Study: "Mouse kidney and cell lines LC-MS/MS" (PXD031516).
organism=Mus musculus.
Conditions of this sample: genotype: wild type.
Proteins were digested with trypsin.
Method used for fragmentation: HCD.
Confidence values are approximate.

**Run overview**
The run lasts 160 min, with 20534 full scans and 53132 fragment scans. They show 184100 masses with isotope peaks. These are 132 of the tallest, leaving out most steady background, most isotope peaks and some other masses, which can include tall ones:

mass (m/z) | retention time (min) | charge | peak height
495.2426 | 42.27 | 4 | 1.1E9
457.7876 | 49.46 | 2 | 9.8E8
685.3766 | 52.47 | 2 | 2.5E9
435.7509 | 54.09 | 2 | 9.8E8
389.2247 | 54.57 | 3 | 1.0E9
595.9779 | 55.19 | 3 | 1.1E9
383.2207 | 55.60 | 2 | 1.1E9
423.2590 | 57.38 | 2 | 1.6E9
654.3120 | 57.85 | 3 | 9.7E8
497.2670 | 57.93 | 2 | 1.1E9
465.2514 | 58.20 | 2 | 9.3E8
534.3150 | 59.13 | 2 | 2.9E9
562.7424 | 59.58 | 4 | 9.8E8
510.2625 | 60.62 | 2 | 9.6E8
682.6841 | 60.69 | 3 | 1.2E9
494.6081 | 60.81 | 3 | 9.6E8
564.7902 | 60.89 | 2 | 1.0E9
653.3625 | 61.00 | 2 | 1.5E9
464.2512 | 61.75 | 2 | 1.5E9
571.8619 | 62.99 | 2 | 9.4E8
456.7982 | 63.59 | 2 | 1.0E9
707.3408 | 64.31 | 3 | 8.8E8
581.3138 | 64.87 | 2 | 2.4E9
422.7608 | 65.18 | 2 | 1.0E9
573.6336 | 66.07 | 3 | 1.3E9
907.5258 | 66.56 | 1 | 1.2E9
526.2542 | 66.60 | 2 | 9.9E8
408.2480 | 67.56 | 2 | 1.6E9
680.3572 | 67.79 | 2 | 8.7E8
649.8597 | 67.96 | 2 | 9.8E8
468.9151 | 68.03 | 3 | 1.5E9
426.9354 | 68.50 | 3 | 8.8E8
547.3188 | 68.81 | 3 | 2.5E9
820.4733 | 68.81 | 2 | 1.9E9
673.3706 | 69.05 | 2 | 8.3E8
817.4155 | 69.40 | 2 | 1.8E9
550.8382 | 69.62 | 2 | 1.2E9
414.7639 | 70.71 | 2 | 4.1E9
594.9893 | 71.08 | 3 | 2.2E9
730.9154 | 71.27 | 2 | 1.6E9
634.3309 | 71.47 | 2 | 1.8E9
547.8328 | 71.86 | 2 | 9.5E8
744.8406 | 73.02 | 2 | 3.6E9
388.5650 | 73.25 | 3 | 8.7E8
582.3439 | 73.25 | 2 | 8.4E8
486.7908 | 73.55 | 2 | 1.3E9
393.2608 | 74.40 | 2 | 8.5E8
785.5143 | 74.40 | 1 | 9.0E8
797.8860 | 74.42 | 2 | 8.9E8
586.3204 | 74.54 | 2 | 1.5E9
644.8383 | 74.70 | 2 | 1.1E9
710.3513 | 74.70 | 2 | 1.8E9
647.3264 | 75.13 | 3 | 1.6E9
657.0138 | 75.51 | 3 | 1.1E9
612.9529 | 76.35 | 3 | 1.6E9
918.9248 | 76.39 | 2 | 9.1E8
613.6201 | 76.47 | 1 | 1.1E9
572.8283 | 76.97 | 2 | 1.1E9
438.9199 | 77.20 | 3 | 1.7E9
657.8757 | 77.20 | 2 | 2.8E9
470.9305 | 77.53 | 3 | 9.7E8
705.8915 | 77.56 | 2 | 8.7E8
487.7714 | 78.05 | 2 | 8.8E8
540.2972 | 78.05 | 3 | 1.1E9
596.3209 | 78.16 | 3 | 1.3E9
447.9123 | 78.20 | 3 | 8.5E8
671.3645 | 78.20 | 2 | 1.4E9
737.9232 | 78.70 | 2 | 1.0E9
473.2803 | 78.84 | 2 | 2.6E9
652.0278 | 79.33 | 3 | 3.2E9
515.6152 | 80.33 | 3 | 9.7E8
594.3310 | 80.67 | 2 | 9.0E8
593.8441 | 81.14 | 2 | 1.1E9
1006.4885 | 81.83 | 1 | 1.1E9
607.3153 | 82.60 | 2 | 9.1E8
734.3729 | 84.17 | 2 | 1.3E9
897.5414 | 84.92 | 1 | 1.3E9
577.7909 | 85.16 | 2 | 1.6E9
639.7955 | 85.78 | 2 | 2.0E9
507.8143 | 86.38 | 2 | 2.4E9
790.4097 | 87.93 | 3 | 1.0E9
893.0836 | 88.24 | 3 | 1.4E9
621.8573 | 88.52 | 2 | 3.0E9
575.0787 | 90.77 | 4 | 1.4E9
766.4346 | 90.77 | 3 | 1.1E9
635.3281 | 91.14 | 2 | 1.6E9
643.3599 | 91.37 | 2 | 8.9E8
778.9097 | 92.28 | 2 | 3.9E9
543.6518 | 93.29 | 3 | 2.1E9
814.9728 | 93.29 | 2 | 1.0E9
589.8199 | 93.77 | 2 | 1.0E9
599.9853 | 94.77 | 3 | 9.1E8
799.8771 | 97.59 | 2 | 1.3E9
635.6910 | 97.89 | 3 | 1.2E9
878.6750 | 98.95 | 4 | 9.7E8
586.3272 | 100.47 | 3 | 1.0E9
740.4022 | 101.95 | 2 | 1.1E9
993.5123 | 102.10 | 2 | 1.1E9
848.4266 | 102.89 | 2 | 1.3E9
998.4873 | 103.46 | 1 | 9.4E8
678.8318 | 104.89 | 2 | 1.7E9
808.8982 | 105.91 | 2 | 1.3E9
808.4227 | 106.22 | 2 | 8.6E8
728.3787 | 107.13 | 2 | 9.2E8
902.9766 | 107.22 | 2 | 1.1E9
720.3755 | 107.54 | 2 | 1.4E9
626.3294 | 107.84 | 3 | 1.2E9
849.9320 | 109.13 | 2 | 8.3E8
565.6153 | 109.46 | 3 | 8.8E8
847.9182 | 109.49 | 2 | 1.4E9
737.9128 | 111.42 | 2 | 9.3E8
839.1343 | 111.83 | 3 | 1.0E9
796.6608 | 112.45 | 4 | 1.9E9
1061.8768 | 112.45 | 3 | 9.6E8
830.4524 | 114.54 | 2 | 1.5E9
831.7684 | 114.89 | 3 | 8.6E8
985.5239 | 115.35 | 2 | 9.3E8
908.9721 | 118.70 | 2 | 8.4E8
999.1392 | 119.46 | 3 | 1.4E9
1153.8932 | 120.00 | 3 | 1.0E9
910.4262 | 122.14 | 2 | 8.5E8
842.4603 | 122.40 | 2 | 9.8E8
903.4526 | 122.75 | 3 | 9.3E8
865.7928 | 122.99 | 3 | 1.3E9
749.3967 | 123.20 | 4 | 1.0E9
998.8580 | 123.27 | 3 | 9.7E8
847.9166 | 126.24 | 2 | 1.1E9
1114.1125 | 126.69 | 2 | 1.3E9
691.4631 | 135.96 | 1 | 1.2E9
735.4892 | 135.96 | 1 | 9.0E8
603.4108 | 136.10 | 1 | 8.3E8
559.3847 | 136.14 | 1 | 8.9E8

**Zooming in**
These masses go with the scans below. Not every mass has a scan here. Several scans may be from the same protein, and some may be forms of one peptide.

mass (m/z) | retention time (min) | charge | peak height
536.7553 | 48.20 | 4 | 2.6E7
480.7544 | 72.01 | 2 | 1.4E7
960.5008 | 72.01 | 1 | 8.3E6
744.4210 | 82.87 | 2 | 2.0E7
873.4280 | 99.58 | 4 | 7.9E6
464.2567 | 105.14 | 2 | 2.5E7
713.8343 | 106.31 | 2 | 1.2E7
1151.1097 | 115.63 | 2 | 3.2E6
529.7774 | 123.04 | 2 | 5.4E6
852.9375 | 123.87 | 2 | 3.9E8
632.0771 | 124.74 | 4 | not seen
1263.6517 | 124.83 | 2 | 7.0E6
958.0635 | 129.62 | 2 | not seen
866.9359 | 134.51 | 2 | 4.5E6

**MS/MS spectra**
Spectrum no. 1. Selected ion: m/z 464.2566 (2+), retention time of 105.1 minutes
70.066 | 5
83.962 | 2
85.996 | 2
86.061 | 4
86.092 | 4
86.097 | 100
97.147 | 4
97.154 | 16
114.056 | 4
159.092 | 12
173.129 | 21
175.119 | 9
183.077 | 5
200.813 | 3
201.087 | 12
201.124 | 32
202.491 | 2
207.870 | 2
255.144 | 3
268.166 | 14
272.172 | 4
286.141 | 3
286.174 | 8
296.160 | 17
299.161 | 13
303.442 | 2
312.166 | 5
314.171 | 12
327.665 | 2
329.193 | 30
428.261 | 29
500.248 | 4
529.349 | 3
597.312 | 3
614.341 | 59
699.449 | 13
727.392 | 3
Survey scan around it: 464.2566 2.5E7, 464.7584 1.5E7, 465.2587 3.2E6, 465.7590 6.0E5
Peak labels:
mz,ion
175.12,y1
272.17,y2
329.19,y3
428.26,y4
614.34,y5
114.06,b1
201.09,b2
314.17,b3
500.25,b4
255.14,y2-NH3
312.17,y3-NH3
597.31,y5-NH3
299.16,y5-NH3(2+)
183.08,b2-H2O
296.16,b3-H2O
86.06,a1
286.17,a3
173.13,int. SI-CO
201.12,int. SI
70.07,imm(P)
86.10,imm(L/I)
159.09,imm(W)
Match: (+42.01)-ASIWVGPR
Estimated confidence: 0.99

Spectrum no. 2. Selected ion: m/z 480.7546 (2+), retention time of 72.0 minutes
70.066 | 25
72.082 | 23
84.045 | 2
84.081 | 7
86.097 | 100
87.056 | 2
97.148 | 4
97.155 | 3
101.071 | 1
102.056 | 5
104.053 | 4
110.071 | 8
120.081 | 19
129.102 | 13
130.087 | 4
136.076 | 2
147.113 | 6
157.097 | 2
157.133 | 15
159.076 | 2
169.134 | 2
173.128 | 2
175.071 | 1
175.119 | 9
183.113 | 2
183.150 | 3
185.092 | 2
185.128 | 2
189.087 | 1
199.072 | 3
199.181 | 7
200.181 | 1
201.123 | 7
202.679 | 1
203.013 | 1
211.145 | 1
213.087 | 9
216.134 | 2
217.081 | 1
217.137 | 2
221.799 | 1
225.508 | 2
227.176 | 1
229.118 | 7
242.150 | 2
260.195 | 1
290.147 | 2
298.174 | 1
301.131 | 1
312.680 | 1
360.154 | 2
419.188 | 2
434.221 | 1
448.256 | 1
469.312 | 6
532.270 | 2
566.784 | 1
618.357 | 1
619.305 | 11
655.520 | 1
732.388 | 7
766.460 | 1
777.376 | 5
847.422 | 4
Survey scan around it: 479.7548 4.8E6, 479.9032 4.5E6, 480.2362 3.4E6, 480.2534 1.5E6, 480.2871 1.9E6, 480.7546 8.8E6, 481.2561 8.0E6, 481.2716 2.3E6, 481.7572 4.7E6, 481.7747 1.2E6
Peak labels:
mz,ion
175.12,y1
290.15,y2
419.19,y3
532.27,y4
619.31,y5
732.39,y6
847.42,y7
229.12,b2
201.12,a2
84.05,imm(E-H2O)
86.10,imm(L/I)
102.06,imm(E)
Match: LDLSLEDR
Estimated confidence: 0.99

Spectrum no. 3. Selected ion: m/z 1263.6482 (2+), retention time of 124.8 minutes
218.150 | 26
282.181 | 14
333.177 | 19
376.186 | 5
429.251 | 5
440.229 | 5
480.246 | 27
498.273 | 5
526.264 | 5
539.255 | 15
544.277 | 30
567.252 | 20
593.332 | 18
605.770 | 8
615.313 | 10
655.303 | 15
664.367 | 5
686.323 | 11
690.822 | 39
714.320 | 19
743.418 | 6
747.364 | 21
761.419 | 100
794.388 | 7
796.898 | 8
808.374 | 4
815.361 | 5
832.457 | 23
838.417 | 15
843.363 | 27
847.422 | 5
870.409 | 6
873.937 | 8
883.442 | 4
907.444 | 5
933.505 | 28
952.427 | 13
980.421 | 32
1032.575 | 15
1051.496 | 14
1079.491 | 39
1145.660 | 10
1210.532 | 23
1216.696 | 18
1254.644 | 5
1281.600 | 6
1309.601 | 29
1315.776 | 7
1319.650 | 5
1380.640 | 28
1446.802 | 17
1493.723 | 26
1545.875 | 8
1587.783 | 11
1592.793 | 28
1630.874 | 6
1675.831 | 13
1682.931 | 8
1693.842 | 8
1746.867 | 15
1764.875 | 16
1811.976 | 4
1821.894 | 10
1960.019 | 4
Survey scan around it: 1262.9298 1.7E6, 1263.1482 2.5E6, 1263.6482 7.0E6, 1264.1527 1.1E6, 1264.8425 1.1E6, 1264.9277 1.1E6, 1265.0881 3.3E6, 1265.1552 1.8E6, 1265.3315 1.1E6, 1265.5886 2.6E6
Peak labels:
mz,ion
218.15,y2
333.18,y3
480.25,y4
593.33,y5
664.37,y6
761.42,y7
832.46,y8
933.51,y9
1032.58,y10
1145.66,y11
1216.70,y12
1446.80,y14
1545.88,y15
1682.93,y16
1811.98,y17
567.25,b6
714.32,b7
843.36,b8
980.42,b9
1079.49,b10
1210.53,b11
1309.60,b12
655.30,b12(2+)
1380.64,b13
690.82,b13(2+)
1493.72,b14
747.36,b14(2+)
1592.79,b15
796.90,b15(2+)
1693.84,b16
847.42,b16(2+)
1764.88,b17
1675.83,b16-H2O
838.42,b16-H2O(2+)
1746.87,b17-H2O
873.94,b17-H2O(2+)
539.26,a6
686.32,a7
952.43,a9
1051.50,a10
1281.60,a12
1254.64,parent-NH3(2+)
282.18,int. PAL
376.19,int. LFD
429.25,int. PALF
544.28,int. PALFD
615.31,int. PALFDA
Match: GDLSGHFEHVMVALVTAPALFDAK picked at isotope +1
Estimated confidence: 0.99

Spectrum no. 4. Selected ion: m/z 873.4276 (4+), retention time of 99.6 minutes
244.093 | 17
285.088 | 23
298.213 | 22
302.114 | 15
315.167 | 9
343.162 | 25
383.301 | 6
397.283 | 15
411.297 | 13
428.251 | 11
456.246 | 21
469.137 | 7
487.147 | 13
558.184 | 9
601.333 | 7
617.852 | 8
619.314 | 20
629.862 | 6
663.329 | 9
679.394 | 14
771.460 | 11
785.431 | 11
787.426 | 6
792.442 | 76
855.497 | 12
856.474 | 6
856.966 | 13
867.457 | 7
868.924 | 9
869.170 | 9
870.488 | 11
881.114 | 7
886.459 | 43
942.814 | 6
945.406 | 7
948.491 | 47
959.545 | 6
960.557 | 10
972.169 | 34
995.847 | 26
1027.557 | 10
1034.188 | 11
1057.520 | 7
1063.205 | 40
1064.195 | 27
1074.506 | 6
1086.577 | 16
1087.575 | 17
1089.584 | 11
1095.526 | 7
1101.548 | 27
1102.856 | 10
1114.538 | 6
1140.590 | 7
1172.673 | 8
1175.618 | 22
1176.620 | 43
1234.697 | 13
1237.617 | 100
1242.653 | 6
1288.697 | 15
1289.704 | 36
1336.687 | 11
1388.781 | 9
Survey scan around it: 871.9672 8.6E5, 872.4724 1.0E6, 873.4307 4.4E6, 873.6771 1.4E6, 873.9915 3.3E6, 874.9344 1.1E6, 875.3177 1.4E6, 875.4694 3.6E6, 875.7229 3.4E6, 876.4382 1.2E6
Peak labels:
mz,ion
601.33,y5
629.86,y11(2+)
679.39,y12(2+)
792.44,y14(2+)
856.97,y15(2+)
785.43,y20(3+)
867.46,y22(3+)
886.46,y23(3+)
948.49,y24(3+)
972.17,y25(3+)
995.85,y26(3+)
1034.19,y27(3+)
1063.21,y28(3+)
1101.55,y29(3+)
302.11,b2
1027.56,y9-NH3
Match: WDSDAAWGMDRVEEKEPEVTISSIRPISER picked at isotope +2
Estimated confidence: 0.90

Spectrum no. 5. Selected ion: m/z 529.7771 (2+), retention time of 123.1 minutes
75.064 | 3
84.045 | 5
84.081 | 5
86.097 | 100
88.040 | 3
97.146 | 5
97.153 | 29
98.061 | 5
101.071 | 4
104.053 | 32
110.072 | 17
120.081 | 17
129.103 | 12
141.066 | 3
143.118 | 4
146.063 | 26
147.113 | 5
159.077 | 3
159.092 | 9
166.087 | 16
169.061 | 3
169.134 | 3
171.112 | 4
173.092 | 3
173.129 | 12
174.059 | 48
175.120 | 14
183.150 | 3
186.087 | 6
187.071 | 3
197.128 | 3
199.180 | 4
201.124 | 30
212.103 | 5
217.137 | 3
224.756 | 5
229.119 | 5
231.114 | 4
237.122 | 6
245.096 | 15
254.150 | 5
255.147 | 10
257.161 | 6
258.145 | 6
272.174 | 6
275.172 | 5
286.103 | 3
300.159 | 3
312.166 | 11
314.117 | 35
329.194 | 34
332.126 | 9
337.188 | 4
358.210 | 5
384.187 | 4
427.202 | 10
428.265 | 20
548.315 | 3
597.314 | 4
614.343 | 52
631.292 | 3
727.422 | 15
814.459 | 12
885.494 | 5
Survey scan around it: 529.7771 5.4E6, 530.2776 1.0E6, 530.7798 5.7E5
Compared with scan 1, the neutral mass is about 131.04 Da heavier. Shared peaks include scan 1's y1, y2, y3, y4 and y5. Moved by the same mass: that scan's b1 to 245.10 (b2 here), b2 to 332.13 (b3 here), b4 to 631.29 (b5 here).
Peak labels:
mz,ion
175.12,y1
272.17,y2
329.19,y3
428.27,y4
614.34,y5
727.42,y6
814.46,y7
885.49,y8
174.06,b1
245.10,b2
332.13,b3
631.29,b5
255.15,y2-NH3
312.17,y3-NH3
597.31,y5-NH3
314.12,b3-H2O
427.20,b4-H2O
146.06,a1
141.07,int. AS-H2O
159.08,int. AS
173.13,int. SI-CO
201.12,int. SI
254.15,int. VGP
86.10,imm(L/I)
104.05,imm(M)
159.09,imm(W)
Match: (+42.01)-MASIWVGPR
Estimated confidence: 0.99

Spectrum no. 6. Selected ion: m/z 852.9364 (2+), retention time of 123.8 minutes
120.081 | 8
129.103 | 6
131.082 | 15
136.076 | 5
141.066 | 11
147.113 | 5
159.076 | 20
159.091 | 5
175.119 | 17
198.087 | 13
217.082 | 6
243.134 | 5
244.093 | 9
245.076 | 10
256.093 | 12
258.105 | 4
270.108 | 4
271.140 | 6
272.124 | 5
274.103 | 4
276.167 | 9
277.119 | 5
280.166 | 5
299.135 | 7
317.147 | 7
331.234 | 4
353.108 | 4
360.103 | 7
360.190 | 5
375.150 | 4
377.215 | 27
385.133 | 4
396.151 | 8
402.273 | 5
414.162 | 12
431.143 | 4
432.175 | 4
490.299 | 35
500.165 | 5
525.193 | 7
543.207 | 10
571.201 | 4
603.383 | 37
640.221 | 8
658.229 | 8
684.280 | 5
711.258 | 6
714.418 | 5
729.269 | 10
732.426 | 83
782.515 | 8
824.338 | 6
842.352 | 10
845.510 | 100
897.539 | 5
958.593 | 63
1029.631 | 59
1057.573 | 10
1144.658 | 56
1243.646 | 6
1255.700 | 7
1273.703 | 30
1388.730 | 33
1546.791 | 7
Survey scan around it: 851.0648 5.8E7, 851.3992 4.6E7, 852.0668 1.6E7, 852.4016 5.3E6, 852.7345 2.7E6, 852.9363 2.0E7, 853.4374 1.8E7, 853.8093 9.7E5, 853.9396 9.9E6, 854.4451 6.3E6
Peak labels:
mz,ion
175.12,y1
276.17,y2
377.22,y3
490.30,y4
603.38,y5
732.43,y6
845.51,y7
958.59,y8
1029.63,y9
1144.66,y10
1273.70,y11
1388.73,y12
1546.79,y14
159.08,b2
317.15,b4
432.18,b5
360.19,y3-NH3
714.42,y6-H2O
1255.70,y11-H2O
141.07,b2-H2O
198.09,b3-H2O
299.14,b4-H2O
414.16,b5-H2O
543.21,b6-H2O
658.23,b7-H2O
729.27,b8-H2O
842.35,b9-H2O
131.08,a2
217.08,int. TD
243.13,int. IE
245.08,int. DE
256.09,int. GTD-H2O
274.10,int. GTD
360.10,int. DED
375.15,int. TGTD
431.14,int. DEDA
Match: GTGTDEDALIEILTTR
Estimated confidence: 0.99

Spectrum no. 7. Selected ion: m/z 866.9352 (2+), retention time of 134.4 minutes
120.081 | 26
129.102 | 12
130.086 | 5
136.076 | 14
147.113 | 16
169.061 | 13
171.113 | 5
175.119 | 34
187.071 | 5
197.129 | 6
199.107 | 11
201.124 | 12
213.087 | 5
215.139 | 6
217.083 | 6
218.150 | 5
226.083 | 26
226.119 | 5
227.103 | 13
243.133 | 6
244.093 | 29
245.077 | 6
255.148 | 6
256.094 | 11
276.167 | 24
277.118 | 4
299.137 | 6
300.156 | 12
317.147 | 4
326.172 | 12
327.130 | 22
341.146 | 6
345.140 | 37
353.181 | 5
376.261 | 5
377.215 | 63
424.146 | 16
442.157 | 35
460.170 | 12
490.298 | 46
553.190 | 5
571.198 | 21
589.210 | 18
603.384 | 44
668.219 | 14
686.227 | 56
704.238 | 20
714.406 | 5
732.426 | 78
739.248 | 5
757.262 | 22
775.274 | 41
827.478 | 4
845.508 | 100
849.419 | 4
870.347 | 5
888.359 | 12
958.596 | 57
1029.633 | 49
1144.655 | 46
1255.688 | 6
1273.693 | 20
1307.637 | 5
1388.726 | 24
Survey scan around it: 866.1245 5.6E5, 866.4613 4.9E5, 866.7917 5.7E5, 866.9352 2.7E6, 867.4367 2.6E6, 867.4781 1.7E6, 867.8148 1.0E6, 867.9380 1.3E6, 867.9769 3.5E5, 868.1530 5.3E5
Relative to scan 6, this peptide measures about 28.00 Da heavier. Shared peaks include scan 6's y5, y6, y7, y8, y9, y10, y11 and y12. Shifted by that mass: that scan's b2 to 187.07, b4 to 345.14, b5 to 460.17.
Peak labels:
mz,ion
175.12,y1
276.17,y2
377.22,y3
490.30,y4
603.38,y5
732.43,y6
845.51,y7
958.60,y8
1029.63,y9
1144.66,y10
1273.69,y11
1388.73,y12
187.07,b2
244.09,b3
345.14,b4
460.17,b5
589.21,b6
704.24,b7
775.27,b8
888.36,b9
1255.69,y11-H2O
169.06,b2-H2O
226.08,b3-H2O
327.13,b4-H2O
442.16,b5-H2O
571.20,b6-H2O
686.23,b7-H2O
757.26,b8-H2O
870.35,b9-H2O
317.15,a4
197.13,int. LT-H2O
215.14,int. LT
217.08,int. TD
243.13,int. IE
245.08,int. DE
300.16,int. DAL
Match: (+27.99)-GTGTDEDALIEILTTR
Estimated confidence: 0.85

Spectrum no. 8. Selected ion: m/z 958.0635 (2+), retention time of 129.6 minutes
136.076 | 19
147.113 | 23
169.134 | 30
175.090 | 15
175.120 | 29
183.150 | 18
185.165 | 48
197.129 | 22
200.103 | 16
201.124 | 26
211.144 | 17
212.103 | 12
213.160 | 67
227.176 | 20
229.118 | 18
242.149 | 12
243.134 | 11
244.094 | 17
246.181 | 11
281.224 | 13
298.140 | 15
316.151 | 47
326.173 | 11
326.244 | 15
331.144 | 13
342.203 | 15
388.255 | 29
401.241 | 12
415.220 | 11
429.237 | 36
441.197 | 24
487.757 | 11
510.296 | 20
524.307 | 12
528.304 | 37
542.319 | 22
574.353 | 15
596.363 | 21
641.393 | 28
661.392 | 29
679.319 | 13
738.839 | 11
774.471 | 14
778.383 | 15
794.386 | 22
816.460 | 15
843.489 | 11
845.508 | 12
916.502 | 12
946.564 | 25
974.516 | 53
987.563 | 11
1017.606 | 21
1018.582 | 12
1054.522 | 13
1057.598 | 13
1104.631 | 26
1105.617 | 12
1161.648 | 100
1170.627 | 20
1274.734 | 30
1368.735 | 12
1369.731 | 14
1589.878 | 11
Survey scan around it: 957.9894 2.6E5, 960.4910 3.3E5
Peak labels:
mz,ion
147.11,y1
246.18,y2
388.26,y4
574.35,y6
661.39,y7
774.47,y8
845.51,y9
946.56,y10
1017.61,y11
1104.63,y12
1161.65,y13
1274.73,y14
1589.88,y17
213.16,b2
326.24,b3
528.30,b5
641.39,b6
510.30,b5-H2O
185.17,a2
201.12,int. LS
227.18,int. LL
229.12,int. DL
242.15,int. VAA
298.14,int. LSD-H2O
316.15,int. LSD
342.20,int. DLL
415.22,int. VLSD
429.24,int. LSDL
Match: LVLSDLLGSATALSSVAAVK
Estimated confidence: 0.99

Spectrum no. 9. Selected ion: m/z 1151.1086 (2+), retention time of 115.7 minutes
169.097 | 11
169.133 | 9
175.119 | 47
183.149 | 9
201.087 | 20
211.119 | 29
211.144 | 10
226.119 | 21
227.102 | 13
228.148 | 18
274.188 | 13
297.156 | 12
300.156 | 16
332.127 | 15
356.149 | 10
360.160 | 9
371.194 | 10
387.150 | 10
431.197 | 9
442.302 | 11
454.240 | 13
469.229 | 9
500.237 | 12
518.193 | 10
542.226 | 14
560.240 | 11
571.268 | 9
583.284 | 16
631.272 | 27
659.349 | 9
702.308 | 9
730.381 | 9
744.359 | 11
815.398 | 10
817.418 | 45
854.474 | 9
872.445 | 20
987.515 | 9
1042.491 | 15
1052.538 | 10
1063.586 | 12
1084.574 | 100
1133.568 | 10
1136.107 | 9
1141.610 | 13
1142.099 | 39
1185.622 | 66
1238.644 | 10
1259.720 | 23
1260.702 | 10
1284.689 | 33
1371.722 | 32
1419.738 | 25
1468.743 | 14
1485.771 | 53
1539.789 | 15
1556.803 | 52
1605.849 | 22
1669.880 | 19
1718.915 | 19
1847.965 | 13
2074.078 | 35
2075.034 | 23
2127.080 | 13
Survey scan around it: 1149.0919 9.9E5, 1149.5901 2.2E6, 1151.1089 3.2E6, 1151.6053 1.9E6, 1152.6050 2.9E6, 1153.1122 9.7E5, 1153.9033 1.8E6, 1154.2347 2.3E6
Peak labels:
mz,ion
175.12,y1
1063.59,y10
1259.72,y12
1419.74,y13
1605.85,y15
1718.92,y16
1847.97,y17
2074.08,y19
228.15,b2
454.24,b4
583.28,b5
1042.49,b9
1238.64,b11
2127.08,b20
211.12,b2-NH3
1142.10,parent-H2O(2+)
469.23,int. PEEL
Match: ARPEELSVC(+57.02)PVSGGLSNLLFR
Estimated confidence: 0.90

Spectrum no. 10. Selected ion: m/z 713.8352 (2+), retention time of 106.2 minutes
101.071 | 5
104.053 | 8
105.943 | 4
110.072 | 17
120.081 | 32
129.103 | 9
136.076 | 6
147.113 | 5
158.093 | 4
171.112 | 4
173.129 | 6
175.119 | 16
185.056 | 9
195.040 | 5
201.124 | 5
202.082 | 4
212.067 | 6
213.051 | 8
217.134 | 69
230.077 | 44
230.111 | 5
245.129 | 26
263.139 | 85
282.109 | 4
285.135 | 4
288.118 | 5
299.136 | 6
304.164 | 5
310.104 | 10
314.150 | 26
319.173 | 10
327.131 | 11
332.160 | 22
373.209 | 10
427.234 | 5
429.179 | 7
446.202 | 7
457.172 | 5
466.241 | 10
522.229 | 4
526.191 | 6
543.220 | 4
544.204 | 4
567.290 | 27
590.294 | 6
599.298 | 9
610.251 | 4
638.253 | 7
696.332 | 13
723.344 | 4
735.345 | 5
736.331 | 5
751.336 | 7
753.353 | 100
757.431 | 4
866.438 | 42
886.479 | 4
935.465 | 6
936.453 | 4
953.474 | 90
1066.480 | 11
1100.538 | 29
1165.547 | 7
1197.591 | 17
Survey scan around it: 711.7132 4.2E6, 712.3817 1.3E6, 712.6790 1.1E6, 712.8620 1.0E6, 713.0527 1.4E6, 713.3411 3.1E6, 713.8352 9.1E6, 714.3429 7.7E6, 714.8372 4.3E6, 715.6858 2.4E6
Peak labels:
mz,ion
175.12,y1
319.17,y3
466.24,y4
567.29,y5
696.33,y6
753.35,y7
866.44,y8
953.47,y9
1100.54,y10
1197.59,y11
599.30,y11(2+)
230.08,b2
327.13,b3
158.09,y1-NH3
735.35,y7-H2O
736.33,y7-NH3
935.47,y9-H2O
590.29,y11-H2O(2+)
212.07,b2-H2O
213.05,b2-NH3
310.10,b3-NH3
457.17,b4-NH3
543.22,b5-H2O
544.20,b5-NH3
202.08,a2
299.14,a3
171.11,int. LG
173.13,int. SL-CO
201.12,int. SL
217.13,int. PF-CO
245.13,int. PF
288.12,int. GET
314.15,int. PFS-H2O
332.16,int. PFS
446.20,int. NPFS
120.08,imm(F)
Match: DNPFSLGETFGSR
Estimated confidence: 0.99

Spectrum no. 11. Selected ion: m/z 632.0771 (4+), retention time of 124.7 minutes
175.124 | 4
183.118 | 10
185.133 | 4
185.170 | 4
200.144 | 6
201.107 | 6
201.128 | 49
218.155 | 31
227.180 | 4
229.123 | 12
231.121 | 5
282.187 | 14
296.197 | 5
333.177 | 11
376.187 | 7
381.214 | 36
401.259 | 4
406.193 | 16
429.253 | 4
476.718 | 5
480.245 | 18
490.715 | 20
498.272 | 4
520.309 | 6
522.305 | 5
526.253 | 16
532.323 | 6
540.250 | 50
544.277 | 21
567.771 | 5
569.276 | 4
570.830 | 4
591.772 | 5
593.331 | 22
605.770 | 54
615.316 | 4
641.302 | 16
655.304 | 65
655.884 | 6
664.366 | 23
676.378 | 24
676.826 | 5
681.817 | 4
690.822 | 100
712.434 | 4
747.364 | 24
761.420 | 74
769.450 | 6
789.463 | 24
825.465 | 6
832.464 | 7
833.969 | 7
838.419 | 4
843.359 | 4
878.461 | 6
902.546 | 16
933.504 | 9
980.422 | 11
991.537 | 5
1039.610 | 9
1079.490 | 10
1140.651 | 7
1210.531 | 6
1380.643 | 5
Peak labels:
mz,ion
333.18,y3
480.25,y4
593.33,y5
664.37,y6
761.42,y7
381.21,y7(2+)
832.46,y8
933.50,y9
843.36,b8
980.42,b9
490.72,b9(2+)
1079.49,b10
540.25,b10(2+)
1210.53,b11
605.77,b11(2+)
655.30,b12(2+)
1380.64,b13
690.82,b13(2+)
747.36,b14(2+)
681.82,b13-H2O(2+)
838.42,b16-H2O(2+)
376.19,int. LFD
429.25,int. PALF
544.28,int. PALFD
615.32,int. PALFDA
Match: GDLSGHFEHVMVALVTAPALFDAK
Estimated confidence: 0.99

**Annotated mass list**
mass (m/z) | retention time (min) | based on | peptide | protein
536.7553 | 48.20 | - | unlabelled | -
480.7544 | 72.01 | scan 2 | LDLSLEDR | Xrcc1
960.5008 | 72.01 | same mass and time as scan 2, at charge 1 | LDLSLEDR | Xrcc1
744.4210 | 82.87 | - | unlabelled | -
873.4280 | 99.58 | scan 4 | WDSDAAWGMDRVEEKEPEVTISSIRPISER picked at isotope +2 | Arfgap2
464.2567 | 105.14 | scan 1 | (+42.01)-ASIWVGPR | Anxa3
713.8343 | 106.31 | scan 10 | DNPFSLGETFGSR | Arfgap2
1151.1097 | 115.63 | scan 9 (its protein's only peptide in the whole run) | ARPEELSVC(+57.02)PVSGGLSNLLFR | Chkb (rests on one peptide)
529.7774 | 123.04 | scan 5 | (+42.01)-MASIWVGPR | Anxa3
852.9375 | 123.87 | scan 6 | GTGTDEDALIEILTTR | Anxa3
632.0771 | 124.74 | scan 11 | GDLSGHFEHVMVALVTAPALFDAK | Anxa3
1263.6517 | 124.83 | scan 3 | GDLSGHFEHVMVALVTAPALFDAK picked at isotope +1 | Anxa3
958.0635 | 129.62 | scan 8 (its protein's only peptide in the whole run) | LVLSDLLGSATALSSVAAVK | Utp14b (rests on one peptide)
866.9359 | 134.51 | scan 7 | (+27.99)-GTGTDEDALIEILTTR | Anxa3

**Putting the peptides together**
- Scans 1, 3, 5, 6, 7 and 11: 4 peptides of Annexin A3 (Anxa3, O35639). These scans cover residues 1-9, 74-97 and 105-120 of its 323 residues.
- Scans 4 and 10: 2 peptides of ADP-ribosylation factor GTPase-activating protein 2 (Arfgap2, Q99K28). These scans cover residues 359-401 of its 520 residues.